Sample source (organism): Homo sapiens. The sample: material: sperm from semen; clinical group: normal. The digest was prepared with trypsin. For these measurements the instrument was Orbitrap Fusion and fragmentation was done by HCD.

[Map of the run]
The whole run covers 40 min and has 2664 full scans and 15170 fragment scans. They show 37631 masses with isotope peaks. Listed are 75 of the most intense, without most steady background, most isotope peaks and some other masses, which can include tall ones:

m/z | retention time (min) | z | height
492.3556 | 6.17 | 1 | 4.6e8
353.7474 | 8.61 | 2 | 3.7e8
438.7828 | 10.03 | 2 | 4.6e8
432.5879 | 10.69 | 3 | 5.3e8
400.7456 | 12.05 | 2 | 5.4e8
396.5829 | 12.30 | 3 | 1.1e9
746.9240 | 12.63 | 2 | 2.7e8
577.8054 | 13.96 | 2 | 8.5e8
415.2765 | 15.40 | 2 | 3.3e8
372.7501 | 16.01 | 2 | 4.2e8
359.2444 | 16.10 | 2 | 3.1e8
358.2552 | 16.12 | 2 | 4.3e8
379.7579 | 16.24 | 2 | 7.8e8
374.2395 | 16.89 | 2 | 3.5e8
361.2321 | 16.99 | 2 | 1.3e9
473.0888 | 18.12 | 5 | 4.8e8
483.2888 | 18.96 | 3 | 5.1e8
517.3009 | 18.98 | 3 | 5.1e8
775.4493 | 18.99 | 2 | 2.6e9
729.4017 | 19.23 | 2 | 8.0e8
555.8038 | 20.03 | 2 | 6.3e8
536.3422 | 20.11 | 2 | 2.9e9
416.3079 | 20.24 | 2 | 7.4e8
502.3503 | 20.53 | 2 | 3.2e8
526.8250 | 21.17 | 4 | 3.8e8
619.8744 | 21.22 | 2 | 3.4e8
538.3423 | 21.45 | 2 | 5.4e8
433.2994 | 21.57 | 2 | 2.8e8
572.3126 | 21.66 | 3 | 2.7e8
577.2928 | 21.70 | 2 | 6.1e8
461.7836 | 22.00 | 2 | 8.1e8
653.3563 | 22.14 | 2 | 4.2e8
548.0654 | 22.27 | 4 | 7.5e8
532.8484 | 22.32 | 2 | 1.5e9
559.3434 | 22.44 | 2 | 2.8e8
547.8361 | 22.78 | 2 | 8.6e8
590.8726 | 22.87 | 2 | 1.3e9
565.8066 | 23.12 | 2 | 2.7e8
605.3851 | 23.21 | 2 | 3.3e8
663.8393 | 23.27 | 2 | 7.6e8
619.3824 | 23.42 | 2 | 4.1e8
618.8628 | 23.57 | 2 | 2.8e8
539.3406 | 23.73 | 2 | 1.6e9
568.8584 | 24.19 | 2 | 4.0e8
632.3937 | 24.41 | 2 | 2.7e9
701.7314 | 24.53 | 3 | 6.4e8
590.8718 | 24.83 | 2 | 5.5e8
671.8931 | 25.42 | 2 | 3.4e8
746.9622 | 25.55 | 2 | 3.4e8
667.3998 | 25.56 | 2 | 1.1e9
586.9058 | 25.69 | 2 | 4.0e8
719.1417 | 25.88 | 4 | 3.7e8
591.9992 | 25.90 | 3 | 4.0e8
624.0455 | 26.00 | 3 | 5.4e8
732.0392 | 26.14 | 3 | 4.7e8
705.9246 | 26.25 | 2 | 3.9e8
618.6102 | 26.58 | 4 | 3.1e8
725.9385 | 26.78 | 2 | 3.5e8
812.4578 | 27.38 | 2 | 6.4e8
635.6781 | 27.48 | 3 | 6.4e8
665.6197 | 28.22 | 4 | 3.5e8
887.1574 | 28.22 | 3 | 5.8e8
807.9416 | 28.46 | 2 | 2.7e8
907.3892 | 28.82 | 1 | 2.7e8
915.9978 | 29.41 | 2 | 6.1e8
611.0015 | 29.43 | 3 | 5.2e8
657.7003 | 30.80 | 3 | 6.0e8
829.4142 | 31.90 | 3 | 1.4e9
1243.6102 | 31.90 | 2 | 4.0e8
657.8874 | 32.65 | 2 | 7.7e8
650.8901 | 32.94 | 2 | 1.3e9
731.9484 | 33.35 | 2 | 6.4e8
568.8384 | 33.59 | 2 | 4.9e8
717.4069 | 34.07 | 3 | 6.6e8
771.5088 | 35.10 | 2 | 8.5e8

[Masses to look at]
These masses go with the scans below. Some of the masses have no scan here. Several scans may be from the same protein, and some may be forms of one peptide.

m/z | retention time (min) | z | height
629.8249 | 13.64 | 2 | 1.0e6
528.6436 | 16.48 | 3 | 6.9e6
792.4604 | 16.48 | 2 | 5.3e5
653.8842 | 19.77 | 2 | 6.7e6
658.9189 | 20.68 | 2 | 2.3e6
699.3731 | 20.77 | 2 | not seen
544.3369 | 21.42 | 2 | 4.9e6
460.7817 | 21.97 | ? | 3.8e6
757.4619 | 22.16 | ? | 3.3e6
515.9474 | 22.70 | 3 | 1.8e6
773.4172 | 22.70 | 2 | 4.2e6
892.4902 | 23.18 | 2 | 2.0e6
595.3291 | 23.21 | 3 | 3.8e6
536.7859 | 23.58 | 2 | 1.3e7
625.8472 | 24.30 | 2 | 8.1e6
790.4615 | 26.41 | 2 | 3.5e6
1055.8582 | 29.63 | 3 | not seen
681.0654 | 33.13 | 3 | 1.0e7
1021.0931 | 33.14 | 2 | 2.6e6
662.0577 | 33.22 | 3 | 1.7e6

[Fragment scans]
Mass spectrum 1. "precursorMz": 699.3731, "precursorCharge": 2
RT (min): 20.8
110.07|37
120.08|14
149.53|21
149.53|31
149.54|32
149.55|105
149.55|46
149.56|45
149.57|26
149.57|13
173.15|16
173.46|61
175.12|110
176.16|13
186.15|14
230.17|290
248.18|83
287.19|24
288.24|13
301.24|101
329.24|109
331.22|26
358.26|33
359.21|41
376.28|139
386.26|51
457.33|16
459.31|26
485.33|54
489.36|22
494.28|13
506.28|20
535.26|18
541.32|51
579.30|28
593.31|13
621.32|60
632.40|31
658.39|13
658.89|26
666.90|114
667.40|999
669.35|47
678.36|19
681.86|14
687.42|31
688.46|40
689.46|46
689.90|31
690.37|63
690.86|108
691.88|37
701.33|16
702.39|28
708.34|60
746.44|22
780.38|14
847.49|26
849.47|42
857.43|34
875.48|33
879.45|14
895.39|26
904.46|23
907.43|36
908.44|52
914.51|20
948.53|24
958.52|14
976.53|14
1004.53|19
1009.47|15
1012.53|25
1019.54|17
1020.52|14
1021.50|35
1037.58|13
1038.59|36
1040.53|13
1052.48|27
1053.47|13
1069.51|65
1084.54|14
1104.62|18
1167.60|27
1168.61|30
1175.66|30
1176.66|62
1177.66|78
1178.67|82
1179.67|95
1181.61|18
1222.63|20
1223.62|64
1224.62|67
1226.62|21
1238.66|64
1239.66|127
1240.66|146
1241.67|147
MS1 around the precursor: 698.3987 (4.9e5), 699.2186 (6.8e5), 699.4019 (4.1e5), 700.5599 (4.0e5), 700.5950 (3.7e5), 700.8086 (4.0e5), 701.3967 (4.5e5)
ID: (tmt)-VPDFSEYRR, probability 0.95
From: Cytochrome b-c1 complex subunit Rieske, mitochondrial (UQCRFS1, P47985) (or a close relative)
Identified fragments:
120.08	imm. F
175.12	y1
230.17	tag ion
301.24	a1
329.24	b1
331.22	y2
494.28	y3
535.26	y8++
541.32	b3
690.37	p-H2O++
690.86	p-NH3++
857.43	y6
904.46	b6
1052.48	y8-NH3
1069.51	y8
1223.62	b8
1224.62	b8 M+1
Looks chimeric with: (tmt)-EFSDAQIK(tmt) (2+, m/z 698.40): y1 376.28, y2 489.36, b2 506.28, b3 593.31, b4 708.34, b6 907.43, b7 1020.52, y7 1037.58

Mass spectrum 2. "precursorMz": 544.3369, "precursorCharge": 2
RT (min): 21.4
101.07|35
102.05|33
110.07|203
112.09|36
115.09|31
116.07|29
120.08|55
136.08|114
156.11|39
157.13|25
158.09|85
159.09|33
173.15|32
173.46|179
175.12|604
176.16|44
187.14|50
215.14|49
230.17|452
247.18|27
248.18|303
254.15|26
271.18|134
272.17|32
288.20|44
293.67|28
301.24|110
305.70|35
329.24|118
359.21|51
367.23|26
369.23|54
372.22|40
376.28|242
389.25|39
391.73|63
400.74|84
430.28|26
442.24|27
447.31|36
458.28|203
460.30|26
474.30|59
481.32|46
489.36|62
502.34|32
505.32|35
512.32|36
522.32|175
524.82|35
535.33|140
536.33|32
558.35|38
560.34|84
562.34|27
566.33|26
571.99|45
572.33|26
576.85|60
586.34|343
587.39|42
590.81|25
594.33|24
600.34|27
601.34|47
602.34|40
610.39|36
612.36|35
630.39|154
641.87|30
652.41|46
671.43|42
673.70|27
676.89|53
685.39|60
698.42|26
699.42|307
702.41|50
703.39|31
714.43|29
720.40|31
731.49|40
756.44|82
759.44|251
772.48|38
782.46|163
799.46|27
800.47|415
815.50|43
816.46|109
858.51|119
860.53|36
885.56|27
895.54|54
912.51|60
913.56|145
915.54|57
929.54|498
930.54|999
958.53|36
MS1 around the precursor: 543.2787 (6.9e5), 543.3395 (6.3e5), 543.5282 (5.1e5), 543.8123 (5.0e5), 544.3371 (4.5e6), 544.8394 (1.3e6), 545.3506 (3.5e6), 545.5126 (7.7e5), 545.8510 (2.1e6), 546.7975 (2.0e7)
ID: (tmt)-VEQLTLR, probability 0.99
From: Rho guanine nucleotide exchange factor 37 (ARHGEF37, A1IGU5)
Identified fragments:
101.07	imm. Q
102.05	imm. E
112.09	imm. R-NH3
158.09	y1-NH3
175.12	y1
230.17	tag ion
271.18	y2-NH3
288.20	y2
301.24	a1
329.24	b1
372.22	y3-NH3
389.25	y3
430.28	a2
458.28	b2
502.34	y4
535.33	p-H2O++
558.35	a3
586.34	b3
630.39	y5
671.43	a4
699.42	b4
759.44	y6
772.48	a5
782.46	b5-H2O
800.47	b5
885.56	a6
895.54	b6-H2O
913.56	b6

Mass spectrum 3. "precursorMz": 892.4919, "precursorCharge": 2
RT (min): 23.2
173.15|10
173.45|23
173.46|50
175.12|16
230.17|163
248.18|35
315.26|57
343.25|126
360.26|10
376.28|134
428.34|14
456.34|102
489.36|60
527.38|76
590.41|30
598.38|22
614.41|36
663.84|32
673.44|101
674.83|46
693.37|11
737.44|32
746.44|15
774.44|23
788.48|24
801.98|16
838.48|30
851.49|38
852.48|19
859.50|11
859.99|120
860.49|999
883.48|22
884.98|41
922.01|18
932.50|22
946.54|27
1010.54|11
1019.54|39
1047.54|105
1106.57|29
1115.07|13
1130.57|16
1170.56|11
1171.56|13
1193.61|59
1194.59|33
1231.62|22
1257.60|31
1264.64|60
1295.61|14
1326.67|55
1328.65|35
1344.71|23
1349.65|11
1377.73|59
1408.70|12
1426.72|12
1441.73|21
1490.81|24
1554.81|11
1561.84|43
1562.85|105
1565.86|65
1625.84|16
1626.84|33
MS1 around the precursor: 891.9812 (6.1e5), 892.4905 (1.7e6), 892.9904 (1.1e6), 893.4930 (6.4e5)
ID: (tmt)-LLASC(cam)SADM(ox)TIK(tmt), probability 0.99
From: Platelet-activating factor acetylhydrolase IB subunit beta (PAFAH1B1, P43034)
Identified fragments:
230.17	tag ion
315.26	a1
343.25	b1
376.28	y1
428.34	a2
456.34	b2
489.36	y2
527.38	b3
590.41	y3
614.41	b4
673.44	y4-CH4SO
737.44	y4
746.44	a5
774.44	b5
788.48	y5-CH4SO
852.48	y5
859.50	y6-CH4SO
860.49	p-CH4SO++
883.48	p-H2O++
932.50	b7
946.54	y7-CH4SO
1010.54	y7
1019.54	a8
1047.54	b8
1106.57	y8-CH4SO
1130.57	b9-CH4SO
1170.56	y8
1171.56	y8 M+1
1193.61	y9-CH4SO
1231.62	b10-CH4SO
1257.60	y9
1264.64	y10-CH4SO
1295.61	b10
1328.65	y10
1344.71	b11-CH4SO
1377.73	y11-CH4SO
1408.70	b11
1441.73	y11

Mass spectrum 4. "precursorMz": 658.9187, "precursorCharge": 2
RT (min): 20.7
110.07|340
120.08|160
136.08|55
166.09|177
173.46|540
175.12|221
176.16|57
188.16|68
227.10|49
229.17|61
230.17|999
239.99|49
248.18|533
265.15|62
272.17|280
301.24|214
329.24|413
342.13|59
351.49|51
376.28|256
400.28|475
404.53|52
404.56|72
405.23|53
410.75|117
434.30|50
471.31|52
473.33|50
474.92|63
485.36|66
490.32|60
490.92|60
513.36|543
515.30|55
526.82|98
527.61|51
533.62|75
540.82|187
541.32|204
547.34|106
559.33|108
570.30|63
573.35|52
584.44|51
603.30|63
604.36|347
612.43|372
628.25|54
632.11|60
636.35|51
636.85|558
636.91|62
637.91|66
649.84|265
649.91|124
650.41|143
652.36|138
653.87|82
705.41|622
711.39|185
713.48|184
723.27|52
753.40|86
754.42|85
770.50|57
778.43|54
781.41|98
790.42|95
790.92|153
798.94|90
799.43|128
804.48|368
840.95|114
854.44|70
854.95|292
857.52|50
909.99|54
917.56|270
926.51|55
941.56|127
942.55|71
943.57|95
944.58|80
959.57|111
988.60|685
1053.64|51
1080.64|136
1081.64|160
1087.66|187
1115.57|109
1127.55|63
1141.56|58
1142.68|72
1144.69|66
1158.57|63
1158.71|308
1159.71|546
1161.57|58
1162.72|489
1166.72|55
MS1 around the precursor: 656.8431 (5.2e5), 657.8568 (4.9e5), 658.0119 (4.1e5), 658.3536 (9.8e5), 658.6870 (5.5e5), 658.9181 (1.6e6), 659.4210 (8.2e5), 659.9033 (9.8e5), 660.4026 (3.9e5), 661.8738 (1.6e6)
ID: (tmt)-VALVTGGNK(tmt), probability 0.99
From: Carbonyl reductase [NADPH] 1 (CBR1, P16152)
Identified fragments:
230.17	tag ion
301.24	a1
329.24	b1
376.28	y1
400.28	b2
485.36	a3
490.32	y2
513.36	b3
547.34	y3
584.44	a4
604.36	y4
612.43	b4
649.91	p-H2O++
650.41	p-NH3++
705.41	y5
713.48	b5
770.50	b6
804.48	y6
917.56	y7
941.56	b8
988.60	y8

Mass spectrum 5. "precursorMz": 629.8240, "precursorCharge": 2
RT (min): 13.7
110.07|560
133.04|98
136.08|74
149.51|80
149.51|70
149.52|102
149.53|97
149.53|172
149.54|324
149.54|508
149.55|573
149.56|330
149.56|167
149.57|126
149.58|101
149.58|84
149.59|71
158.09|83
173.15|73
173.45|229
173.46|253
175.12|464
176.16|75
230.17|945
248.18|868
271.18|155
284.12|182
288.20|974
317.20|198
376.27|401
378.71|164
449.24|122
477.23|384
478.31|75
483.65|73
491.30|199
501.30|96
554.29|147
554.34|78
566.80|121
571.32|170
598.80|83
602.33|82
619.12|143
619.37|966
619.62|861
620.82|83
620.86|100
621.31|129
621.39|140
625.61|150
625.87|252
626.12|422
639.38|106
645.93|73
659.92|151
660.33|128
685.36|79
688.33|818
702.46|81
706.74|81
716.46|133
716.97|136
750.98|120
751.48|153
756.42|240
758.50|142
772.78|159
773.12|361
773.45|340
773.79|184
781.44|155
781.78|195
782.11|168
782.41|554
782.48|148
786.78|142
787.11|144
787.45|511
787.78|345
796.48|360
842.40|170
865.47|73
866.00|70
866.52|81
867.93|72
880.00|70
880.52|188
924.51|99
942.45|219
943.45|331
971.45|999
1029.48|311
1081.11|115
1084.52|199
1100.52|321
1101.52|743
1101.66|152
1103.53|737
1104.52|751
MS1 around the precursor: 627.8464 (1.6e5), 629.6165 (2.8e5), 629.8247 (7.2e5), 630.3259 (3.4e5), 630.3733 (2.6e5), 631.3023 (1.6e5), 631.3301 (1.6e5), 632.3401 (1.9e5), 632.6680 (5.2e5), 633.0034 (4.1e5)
ID: (tmt)-SC(cam)PNPGEIR, probability 0.99
From: Complement decay-accelerating factor (CD55, P08174)
Identified fragments:
133.04	imm. C(cam)
158.09	y1-NH3
175.12	y1
230.17	tag ion
271.18	y2-NH3
284.12	int(PGE)
288.20	y2
317.20	b1
449.24	a2
477.23	b2
554.29	y5-NH3
571.32	y5
620.82	p-H2O++
621.31	p-NH3++
660.33	a4
685.36	y6
688.33	b4
782.41	y7
842.40	b6
942.45	y8
943.45	a7
971.45	b7

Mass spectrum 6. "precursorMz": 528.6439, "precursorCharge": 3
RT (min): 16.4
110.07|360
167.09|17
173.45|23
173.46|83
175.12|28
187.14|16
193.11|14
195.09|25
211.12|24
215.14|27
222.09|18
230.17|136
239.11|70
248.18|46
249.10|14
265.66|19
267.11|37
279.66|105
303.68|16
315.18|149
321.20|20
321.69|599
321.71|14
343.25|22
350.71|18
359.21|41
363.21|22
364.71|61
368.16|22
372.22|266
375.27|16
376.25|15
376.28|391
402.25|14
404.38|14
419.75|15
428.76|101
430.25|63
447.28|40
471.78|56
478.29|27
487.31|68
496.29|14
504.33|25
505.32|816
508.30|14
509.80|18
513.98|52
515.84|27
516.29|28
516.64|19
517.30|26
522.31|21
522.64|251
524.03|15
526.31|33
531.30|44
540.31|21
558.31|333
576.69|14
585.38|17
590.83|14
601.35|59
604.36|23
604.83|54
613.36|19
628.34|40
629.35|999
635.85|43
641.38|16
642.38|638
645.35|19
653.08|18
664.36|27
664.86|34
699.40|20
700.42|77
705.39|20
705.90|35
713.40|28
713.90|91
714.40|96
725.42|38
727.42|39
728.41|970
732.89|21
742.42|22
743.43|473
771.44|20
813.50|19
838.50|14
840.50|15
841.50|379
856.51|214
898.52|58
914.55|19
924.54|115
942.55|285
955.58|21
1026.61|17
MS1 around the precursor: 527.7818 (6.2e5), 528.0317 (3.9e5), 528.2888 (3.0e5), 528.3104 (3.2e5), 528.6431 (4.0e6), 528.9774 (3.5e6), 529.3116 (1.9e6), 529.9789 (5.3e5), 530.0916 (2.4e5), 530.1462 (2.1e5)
ID: (tmt)-EAQAVLTHEK(tmt), probability 0.99
From: Probable E3 ubiquitin-protein ligase TRIML1 (TRIML1, Q8N9V2)
Identified fragments:
110.07	imm. H
187.14	int(LT-CO)
211.12	int(TH-CO)
215.14	int(LT)
230.17	tag ion
239.11	int(TH)
249.10	int(HE-H2O)
267.11	int(HE)
321.69	y3++
359.21	b1
363.21	y4-H2O++
368.16	int(THE)
372.22	y4++
376.28	y1
402.25	a2
419.75	y5-H2O++
428.76	y5++
430.25	b2
478.29	y6++
487.31	y2-H2O
505.32	y2
522.64	p-H2O+++
531.30	b8-H2O++
540.31	b8++
558.31	b3
601.35	a4
604.83	b9++
613.36	y9++
629.35	b4
642.38	y3
700.42	a5
725.42	y4-H2O
728.41	b5
743.43	y4
813.50	a6
838.50	y5-H2O
841.50	b6
856.51	y5
914.55	a7
924.54	b7-H2O
942.55	b7
955.58	y6
1026.61	y7

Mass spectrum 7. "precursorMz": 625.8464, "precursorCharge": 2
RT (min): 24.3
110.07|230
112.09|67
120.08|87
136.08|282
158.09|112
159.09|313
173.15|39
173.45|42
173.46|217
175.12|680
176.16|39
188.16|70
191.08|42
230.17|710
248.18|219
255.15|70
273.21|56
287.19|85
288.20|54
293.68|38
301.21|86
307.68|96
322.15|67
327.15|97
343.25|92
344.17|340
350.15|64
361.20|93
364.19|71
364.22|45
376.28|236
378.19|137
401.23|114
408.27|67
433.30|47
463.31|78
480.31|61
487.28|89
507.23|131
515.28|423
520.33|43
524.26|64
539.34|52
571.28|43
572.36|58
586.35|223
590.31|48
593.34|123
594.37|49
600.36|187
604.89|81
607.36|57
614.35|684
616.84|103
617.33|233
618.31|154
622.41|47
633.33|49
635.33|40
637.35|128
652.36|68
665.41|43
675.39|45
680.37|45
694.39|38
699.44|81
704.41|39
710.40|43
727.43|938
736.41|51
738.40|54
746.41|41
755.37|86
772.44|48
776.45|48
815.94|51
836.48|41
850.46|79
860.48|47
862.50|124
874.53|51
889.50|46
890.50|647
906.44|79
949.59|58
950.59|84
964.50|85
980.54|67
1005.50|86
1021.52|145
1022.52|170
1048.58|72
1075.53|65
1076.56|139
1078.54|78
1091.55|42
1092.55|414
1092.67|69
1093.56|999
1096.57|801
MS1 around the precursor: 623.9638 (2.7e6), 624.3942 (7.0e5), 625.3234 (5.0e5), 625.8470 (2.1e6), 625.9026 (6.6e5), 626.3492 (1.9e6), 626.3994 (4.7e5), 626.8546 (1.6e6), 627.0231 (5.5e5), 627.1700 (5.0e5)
ID: (tmt)-GNNVLYWR, probability 0.99
From: Endosome/lysosome-associated apoptosis and autophagy regulator 1 (ELAPOR1, Q6UXG2)
Identified fragments:
112.09	imm. R-NH3
136.08	imm. Y
158.09	y1-NH3
159.09	imm. W
175.12	y1
230.17	tag ion
287.19	b1
322.15	int(YW-CO)
344.17	y2-NH3
350.15	int(YW)
361.20	y2
401.23	b2
507.23	y3-NH3
515.28	b3
524.26	y3
586.35	a4
614.35	b4
616.84	p-H2O++
617.33	p-NH3++
637.35	y4
699.44	a5
710.40	b5-NH3
727.43	b5
736.41	y5
850.46	y6
862.50	a6
890.50	b6
964.50	y7

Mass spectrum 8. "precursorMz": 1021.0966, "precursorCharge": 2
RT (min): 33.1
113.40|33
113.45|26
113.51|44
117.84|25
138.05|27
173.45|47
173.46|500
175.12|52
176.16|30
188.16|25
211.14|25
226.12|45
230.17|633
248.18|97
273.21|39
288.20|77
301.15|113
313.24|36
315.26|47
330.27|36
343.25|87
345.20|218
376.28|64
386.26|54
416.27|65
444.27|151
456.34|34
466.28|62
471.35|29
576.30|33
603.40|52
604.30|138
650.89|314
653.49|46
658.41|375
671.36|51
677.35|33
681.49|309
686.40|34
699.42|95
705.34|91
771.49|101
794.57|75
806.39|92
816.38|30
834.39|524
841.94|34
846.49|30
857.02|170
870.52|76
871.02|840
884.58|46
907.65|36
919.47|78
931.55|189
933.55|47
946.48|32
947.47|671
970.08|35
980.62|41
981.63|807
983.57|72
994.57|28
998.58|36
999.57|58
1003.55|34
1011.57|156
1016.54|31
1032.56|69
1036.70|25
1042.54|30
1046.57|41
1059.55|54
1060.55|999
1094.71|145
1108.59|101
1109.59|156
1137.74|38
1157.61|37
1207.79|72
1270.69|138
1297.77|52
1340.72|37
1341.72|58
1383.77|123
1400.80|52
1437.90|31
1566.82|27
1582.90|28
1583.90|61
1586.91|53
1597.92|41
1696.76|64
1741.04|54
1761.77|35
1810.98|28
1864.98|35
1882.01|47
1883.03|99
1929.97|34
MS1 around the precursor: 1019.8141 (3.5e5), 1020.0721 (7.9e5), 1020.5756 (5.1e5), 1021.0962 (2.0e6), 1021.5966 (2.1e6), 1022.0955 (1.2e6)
ID: (tmt)-DVC(cam)TELLPLIK(tmt)PQG, probability 0.99
From: Carbonyl reductase [NADPH] 1 (CBR1, P16152)
Identified fragments:
211.14	int(LP)
226.12	int(PQ)
230.17	tag ion
301.15	y3
345.20	b1
416.27	a2
444.27	b2
471.35	int(IK(tmt))
576.30	a3
604.30	b3
658.41	y4
677.35	a4
681.49	int(PLIK(tmt))
705.34	b4
771.49	y5
806.39	a5
816.38	b5-H2O
834.39	b5
871.02	b11++
884.58	y6
947.47	b6
981.63	y7
1032.56	a7
1042.54	b7-H2O
1060.55	b7
1094.71	y8
1157.61	b8
1207.79	y9
1270.69	b9
1383.77	b10
1437.90	y11
1597.92	y12
1741.04	b11

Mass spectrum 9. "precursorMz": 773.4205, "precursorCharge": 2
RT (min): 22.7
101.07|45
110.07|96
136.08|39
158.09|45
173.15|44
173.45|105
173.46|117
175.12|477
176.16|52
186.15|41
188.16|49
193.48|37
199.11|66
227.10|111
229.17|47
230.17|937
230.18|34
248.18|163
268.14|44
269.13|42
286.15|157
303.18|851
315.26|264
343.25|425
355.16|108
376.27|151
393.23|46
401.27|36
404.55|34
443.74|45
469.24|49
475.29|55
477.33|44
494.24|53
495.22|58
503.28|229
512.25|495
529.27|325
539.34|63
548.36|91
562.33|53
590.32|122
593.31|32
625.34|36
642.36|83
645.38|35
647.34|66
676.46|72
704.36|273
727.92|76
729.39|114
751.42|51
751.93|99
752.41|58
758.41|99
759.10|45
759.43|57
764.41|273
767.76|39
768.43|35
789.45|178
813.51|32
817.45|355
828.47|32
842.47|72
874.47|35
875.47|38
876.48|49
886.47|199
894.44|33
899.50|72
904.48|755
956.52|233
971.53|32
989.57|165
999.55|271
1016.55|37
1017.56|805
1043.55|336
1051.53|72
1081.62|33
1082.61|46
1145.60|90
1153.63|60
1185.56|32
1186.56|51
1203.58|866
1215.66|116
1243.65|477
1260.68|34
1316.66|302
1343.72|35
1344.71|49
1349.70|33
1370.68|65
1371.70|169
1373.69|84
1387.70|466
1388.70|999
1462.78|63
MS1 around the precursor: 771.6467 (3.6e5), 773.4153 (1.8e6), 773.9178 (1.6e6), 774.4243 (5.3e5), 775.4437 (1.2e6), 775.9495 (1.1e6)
ID: (tmt)-LC(cam)SGGISLPEQR, probability 0.99
From: Endosome/lysosome-associated apoptosis and autophagy regulator 1 (ELAPOR1, Q6UXG2)
Identified fragments:
101.07	imm. Q
158.09	y1-NH3
175.12	y1
199.11	int(PE-CO)
227.10	int(PE)
230.17	tag ion
286.15	y2-NH3
303.18	y2
315.26	a1
343.25	b1
355.16	int(PEQ)
475.29	a2
503.28	b2
512.25	y4-NH3
529.27	y4
562.33	a3
590.32	b3
625.34	y5-NH3
642.36	y5
647.34	b4
704.36	b5
729.39	y6
764.41	p-H2O++
789.45	a6
817.45	b6
842.47	y7
876.48	a7
886.47	b7-H2O
899.50	y8
904.48	b7
956.52	y9
989.57	a8
999.55	b8-H2O
1017.56	b8
1043.55	y10
1185.56	y11-H2O
1186.56	y11-NH3
1203.58	y11
1215.66	a10
1243.65	b10
1343.72	a11
1371.70	b11

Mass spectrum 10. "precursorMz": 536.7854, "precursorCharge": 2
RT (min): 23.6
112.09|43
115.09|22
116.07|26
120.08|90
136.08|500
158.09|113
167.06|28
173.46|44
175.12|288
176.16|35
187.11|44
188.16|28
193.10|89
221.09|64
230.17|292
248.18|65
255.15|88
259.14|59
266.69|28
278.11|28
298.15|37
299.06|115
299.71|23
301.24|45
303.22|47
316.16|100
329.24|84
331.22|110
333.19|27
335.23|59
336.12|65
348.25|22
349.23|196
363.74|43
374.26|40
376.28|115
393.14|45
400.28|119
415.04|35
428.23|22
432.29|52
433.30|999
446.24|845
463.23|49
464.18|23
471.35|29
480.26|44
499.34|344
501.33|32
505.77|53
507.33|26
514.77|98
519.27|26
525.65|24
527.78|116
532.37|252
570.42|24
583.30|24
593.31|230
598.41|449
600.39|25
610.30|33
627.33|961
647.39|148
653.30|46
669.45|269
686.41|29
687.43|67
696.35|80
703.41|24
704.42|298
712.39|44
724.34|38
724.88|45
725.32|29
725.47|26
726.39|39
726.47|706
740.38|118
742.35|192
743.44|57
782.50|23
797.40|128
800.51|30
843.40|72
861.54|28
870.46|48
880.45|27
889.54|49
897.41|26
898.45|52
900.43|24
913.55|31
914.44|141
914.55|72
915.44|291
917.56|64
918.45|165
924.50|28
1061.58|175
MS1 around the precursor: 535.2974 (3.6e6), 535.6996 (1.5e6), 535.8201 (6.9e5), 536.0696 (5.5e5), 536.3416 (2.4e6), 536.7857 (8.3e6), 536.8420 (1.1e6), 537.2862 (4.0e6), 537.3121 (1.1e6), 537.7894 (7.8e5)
ID: (tmt)-TN(deam)FFGTR, probability 0.99
From: Carbonyl reductase [NADPH] 1 (CBR1, P16152)
Identified fragments:
112.09	imm. R-NH3
120.08	imm. F
158.09	y1-NH3
175.12	y1
230.17	tag ion
259.14	y2-NH3
303.22	a1
316.16	y3-NH3
331.22	b1
333.19	y3
428.23	b2-H2O
446.24	b2
463.23	y4-NH3
480.26	y4
527.78	p-H2O++
593.31	b3
610.30	y5-NH3
627.33	y5
712.39	a4
724.34	y6-H2O
725.32	y6-NH3
740.38	b4
742.35	y6
797.40	b5
870.46	a6
898.45	b6

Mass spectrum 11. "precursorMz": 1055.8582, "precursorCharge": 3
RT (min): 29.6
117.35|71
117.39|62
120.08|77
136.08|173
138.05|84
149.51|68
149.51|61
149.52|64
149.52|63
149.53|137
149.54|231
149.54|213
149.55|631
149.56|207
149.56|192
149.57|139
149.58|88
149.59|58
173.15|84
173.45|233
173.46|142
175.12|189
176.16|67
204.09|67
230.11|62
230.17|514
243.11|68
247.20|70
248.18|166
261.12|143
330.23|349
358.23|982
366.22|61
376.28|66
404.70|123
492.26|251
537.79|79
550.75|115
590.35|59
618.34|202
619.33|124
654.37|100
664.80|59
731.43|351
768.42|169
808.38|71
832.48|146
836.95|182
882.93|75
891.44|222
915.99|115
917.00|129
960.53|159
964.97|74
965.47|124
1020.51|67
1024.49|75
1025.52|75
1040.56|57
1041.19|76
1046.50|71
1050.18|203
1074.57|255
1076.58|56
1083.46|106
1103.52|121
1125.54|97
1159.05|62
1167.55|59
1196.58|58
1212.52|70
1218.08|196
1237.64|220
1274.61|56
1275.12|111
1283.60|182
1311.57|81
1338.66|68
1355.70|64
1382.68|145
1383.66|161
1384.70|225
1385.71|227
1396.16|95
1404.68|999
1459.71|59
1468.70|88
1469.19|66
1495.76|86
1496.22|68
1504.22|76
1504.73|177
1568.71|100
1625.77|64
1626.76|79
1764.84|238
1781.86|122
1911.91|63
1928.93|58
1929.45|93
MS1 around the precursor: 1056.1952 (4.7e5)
ID: (tmt)-QPYITQNYFPVGTVVEYEC(cam)RPGYR, probability 0.99
From: Complement decay-accelerating factor (CD55, P08174)
Identified fragments:
120.08	imm. F
136.08	imm. Y
175.12	y1
230.11	int(TQ)
230.17	tag ion
243.11	int(QN)
261.12	int(PY)
330.23	a1
358.23	b1
404.70	y6++
492.26	y4
550.75	y8++
590.35	a3
618.34	b3
664.80	y10++
731.43	b4
808.38	y6
832.48	b5
882.93	y15-NH3++
891.44	y15++
960.53	b6
964.97	y16++
965.47	y16++ M+1
1046.50	y17++
1050.18	p-NH3+++
1074.57	b7
1083.46	y8-NH3
1103.52	y18++
1159.05	y19-NH3++
1167.55	y19++
1212.52	y9-NH3
1218.08	y20++
1237.64	b8
1274.61	y21++
1275.12	y21++ M+1
1311.57	y10-NH3
1384.70	b9
1385.71	b9 M+1
1396.16	y23-NH3++
1404.68	y23++
1496.22	b23++
1568.71	y13-NH3
1764.84	y15-NH3
1781.86	y15
1911.91	y16-NH3
1928.93	y16

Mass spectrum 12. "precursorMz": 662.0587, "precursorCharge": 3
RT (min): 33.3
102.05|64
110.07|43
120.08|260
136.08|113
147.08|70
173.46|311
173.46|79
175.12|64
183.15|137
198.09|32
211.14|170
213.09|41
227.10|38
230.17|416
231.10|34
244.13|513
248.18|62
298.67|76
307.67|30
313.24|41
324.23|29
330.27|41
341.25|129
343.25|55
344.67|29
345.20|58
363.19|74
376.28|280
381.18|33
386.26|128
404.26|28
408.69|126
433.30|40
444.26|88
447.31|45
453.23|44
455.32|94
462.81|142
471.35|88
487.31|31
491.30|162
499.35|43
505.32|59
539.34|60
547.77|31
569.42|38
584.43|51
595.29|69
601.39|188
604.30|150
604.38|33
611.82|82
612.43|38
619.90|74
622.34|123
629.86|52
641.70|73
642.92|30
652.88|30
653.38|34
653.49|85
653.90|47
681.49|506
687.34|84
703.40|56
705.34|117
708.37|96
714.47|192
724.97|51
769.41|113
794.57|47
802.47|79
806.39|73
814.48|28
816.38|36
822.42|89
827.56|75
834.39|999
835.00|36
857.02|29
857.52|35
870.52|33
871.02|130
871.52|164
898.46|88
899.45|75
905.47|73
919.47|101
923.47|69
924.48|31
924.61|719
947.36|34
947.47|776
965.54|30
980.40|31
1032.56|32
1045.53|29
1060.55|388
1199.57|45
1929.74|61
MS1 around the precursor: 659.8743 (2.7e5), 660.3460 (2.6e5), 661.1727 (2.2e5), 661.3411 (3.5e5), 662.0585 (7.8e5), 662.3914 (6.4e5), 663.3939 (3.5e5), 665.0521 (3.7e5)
Against scan 8, this peptide measures about 57.02 Da lighter. Recurring here: scan 8's b1, b2, b3, b4, b5, b6, b7 and b11++. Shifted by that mass: scan 8's y3 to 244.13 (y2 here), y4 to 601.39 (y3 here), y5 to 714.47 (y4 here), y6 to 827.56 (y5 here), y7 to 924.61 (y6 here).
ID: (tmt)-DVC(cam)TELLPLIK(tmt)PQ, probability 0.99
From: Carbonyl reductase [NADPH] 1 (CBR1, P16152)
Identified fragments:
102.05	imm. E
147.08	y1
183.15	int(LP-CO)
211.14	int(LP)
213.09	int(TE-H2O)
227.10	y2-NH3
230.17	tag ion
231.10	int(TE)
244.13	y2
324.23	int(LLP)
345.20	b1
444.26	b2
455.32	int(K(tmt)P)
462.81	y6++
471.35	int(IK(tmt))
584.43	int(LIK(tmt))
601.39	y3
604.30	b3
681.49	int(PLIK(tmt))
687.34	b4-H2O
705.34	b4
714.47	y4
806.39	a5
816.38	b5-H2O
827.56	y5
834.39	b5
871.02	b11++
871.52	b11++ M+1
919.47	a6
924.61	y6
947.47	b6
1032.56	a7
1060.55	b7

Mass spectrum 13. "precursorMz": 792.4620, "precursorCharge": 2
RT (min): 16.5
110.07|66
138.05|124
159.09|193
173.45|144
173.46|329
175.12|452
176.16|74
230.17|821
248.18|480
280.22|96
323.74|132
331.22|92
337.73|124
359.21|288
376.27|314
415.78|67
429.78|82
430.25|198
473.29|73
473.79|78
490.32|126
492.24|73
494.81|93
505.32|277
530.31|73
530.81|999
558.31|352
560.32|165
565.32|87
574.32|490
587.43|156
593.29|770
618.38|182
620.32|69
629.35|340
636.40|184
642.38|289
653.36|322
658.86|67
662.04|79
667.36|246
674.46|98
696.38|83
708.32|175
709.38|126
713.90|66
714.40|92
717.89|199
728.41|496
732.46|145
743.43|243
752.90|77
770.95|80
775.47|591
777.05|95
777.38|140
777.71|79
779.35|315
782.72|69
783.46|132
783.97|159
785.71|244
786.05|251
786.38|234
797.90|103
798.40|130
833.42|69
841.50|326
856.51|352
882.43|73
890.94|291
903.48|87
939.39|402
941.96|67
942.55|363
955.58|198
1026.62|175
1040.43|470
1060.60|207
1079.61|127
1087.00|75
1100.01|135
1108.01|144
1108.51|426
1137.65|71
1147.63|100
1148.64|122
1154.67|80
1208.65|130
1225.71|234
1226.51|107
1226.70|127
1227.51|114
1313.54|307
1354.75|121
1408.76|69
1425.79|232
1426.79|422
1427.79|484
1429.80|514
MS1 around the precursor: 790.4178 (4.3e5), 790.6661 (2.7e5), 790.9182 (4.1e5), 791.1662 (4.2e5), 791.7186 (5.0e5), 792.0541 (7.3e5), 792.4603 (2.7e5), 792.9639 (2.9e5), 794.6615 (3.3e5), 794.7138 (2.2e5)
Same neutral mass as scan 6, at another charge and at about the same time. Recurring here: that scan's b7, y1, y2, y3, y4, y5, y6 and y7.
ID: (tmt)-EAQAVLTHEK(tmt), probability 0.99
From: Probable E3 ubiquitin-protein ligase TRIML1 (TRIML1, Q8N9V2)
Identified fragments:
110.07	imm. H
230.17	tag ion
331.22	a1
359.21	b1
376.27	y1
430.25	b2
505.32	y2
558.31	b3
629.35	b4
642.38	y3
728.41	b5
743.43	y4
783.46	p-H2O++
841.50	b6
856.51	y5
942.55	b7
955.58	y6
1026.62	y7
1079.61	b8
1137.65	y8-NH3
1154.67	y8
1208.65	b9
1225.71	y9
Looks chimeric with: (tmt)-K(tmt)SPSSDSWTC(cam)ADTSTER (3+, m/z 791.72): y1 175.12, y4 492.24, y5 593.29, b2 674.46, y6 708.32, y7 779.35, y8 939.39, y9 1040.43, b6 1060.60, y10 1226.51, y11 1313.54

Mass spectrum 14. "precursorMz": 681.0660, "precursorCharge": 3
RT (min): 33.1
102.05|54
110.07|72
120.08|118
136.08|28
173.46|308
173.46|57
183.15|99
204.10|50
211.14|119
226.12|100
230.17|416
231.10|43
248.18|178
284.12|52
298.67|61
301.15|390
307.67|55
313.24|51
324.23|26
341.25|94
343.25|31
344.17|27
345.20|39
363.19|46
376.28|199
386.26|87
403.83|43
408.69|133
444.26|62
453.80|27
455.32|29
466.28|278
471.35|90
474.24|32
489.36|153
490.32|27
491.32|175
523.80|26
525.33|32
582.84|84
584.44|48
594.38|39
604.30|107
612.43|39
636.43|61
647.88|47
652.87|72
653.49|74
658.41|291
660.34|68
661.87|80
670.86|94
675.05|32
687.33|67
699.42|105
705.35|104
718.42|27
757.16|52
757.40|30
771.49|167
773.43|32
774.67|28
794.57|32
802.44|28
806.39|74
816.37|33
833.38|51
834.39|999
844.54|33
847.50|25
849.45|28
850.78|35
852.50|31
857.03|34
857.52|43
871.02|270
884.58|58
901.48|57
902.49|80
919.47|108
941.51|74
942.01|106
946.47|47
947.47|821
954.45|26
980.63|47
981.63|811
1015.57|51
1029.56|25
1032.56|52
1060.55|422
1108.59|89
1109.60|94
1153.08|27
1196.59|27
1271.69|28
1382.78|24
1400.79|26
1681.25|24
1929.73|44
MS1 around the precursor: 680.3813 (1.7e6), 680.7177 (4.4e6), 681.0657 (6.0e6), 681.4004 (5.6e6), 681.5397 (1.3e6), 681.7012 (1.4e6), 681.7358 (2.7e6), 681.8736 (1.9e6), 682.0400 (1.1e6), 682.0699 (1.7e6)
Same neutral mass as scan 8, in a different charge state and at about the same time. The peaks in common include scan 8's b6, b7, b11++, y3, y4, y5, y6 and y7.
ID: (tmt)-DVC(cam)TELLPLIK(tmt)PQG, probability 0.99
From: Carbonyl reductase [NADPH] 1 (CBR1, P16152)
Identified fragments:
102.05	imm. E
183.15	int(LP-CO)
204.10	y2
211.14	int(LP)
226.12	int(PQ)
230.17	tag ion
231.10	int(TE)
284.12	y3-NH3
301.15	y3
324.23	int(LLP)
345.20	b1
444.26	b2
455.32	int(K(tmt)P)
471.35	int(IK(tmt))
491.32	y7++
584.44	int(LIK(tmt))
604.30	b3
658.41	y4
687.33	b4-H2O
705.35	b4
771.49	y5
806.39	a5
816.37	b5-H2O
834.39	b5
871.02	b11++
884.58	y6
919.47	a6
947.47	b6
981.63	y7
1032.56	a7
1060.55	b7

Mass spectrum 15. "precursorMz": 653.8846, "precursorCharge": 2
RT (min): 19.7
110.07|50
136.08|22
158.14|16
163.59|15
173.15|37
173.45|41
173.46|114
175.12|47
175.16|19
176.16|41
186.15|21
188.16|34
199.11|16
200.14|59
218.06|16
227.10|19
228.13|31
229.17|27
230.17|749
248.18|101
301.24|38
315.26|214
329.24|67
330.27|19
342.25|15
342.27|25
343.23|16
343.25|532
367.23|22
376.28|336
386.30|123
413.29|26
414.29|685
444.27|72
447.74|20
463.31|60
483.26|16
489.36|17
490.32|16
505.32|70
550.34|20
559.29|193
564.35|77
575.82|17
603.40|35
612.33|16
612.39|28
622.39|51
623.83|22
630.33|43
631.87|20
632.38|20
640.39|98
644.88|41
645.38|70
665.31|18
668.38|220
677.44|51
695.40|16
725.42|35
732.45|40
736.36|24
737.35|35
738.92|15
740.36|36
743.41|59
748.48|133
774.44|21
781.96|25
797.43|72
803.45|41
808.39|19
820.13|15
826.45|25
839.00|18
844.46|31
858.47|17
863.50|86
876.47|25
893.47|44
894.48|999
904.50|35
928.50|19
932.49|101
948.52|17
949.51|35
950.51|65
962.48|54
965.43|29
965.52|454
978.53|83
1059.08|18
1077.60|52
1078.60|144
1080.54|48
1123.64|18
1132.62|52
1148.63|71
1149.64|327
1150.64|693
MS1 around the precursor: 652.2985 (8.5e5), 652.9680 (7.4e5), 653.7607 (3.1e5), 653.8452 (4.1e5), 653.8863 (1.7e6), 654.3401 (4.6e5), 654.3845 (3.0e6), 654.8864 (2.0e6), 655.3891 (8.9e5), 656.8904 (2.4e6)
ID: (tmt)-VDDALTSK(tmt), probability 0.99
From: Adenosine deaminase domain-containing protein 1 (ADAD1, Q96M93)
Identified fragments:
230.17	tag ion
301.24	a1
329.24	b1
376.28	y1
444.27	b2
463.31	y2
559.29	b3
564.35	y3
630.33	b4
644.88	p-H2O++
677.44	y4
743.41	b5
748.48	y5
826.45	b6-H2O
844.46	b6
863.50	y6
978.53	y7

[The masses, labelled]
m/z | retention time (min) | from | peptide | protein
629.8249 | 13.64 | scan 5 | (tmt)-SC(cam)PNPGEIR | CD55
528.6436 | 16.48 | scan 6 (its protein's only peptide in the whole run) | (tmt)-EAQAVLTHEK(tmt) | TRIML1 (rests on one peptide)
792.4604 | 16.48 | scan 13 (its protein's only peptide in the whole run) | (tmt)-EAQAVLTHEK(tmt) | TRIML1 (rests on one peptide)
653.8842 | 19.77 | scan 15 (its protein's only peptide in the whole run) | (tmt)-VDDALTSK(tmt) | ADAD1 (rests on one peptide)
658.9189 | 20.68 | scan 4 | (tmt)-VALVTGGNK(tmt) | CBR1
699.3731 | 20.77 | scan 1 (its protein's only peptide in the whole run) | (tmt)-VPDFSEYRR | UQCRFS1 (or a close relative) (rests on one peptide)
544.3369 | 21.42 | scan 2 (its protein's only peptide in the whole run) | (tmt)-VEQLTLR | ARHGEF37 (rests on one peptide)
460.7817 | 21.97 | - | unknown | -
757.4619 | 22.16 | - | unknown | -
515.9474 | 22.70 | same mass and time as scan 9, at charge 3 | (tmt)-LC(cam)SGGISLPEQR | ELAPOR1
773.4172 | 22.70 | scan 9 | (tmt)-LC(cam)SGGISLPEQR | ELAPOR1
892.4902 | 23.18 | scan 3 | (tmt)-LLASC(cam)SADM(ox)TIK(tmt) | PAFAH1B1
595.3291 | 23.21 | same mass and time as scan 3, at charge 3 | (tmt)-LLASC(cam)SADM(ox)TIK(tmt) | PAFAH1B1
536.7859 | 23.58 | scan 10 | (tmt)-TN(deam)FFGTR | CBR1
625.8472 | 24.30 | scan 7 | (tmt)-GNNVLYWR | ELAPOR1
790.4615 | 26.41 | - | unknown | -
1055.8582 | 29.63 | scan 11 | (tmt)-QPYITQNYFPVGTVVEYEC(cam)RPGYR | CD55
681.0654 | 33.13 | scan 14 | (tmt)-DVC(cam)TELLPLIK(tmt)PQG | CBR1
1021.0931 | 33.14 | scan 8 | (tmt)-DVC(cam)TELLPLIK(tmt)PQG | CBR1
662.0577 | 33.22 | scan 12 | (tmt)-DVC(cam)TELLPLIK(tmt)PQ | CBR1

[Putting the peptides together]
- Scans 4, 8, 10, 12 and 14: 4 peptides of Carbonyl reductase [NADPH] 1 (CBR1, P16152). These scans cover residues 7-15 and 113-133 of its 277 residues.
- Scans 5 and 11: 2 peptides of Complement decay-accelerating factor (CD55, P08174). These scans cover residues 111-134 and 162-170 of its 381 residues.
- Scans 7 and 9: 2 peptides of Endosome/lysosome-associated apoptosis and autophagy regulator 1 (ELAPOR1, Q6UXG2). These scans cover residues 238-245 and 887-898 of its 1013 residues.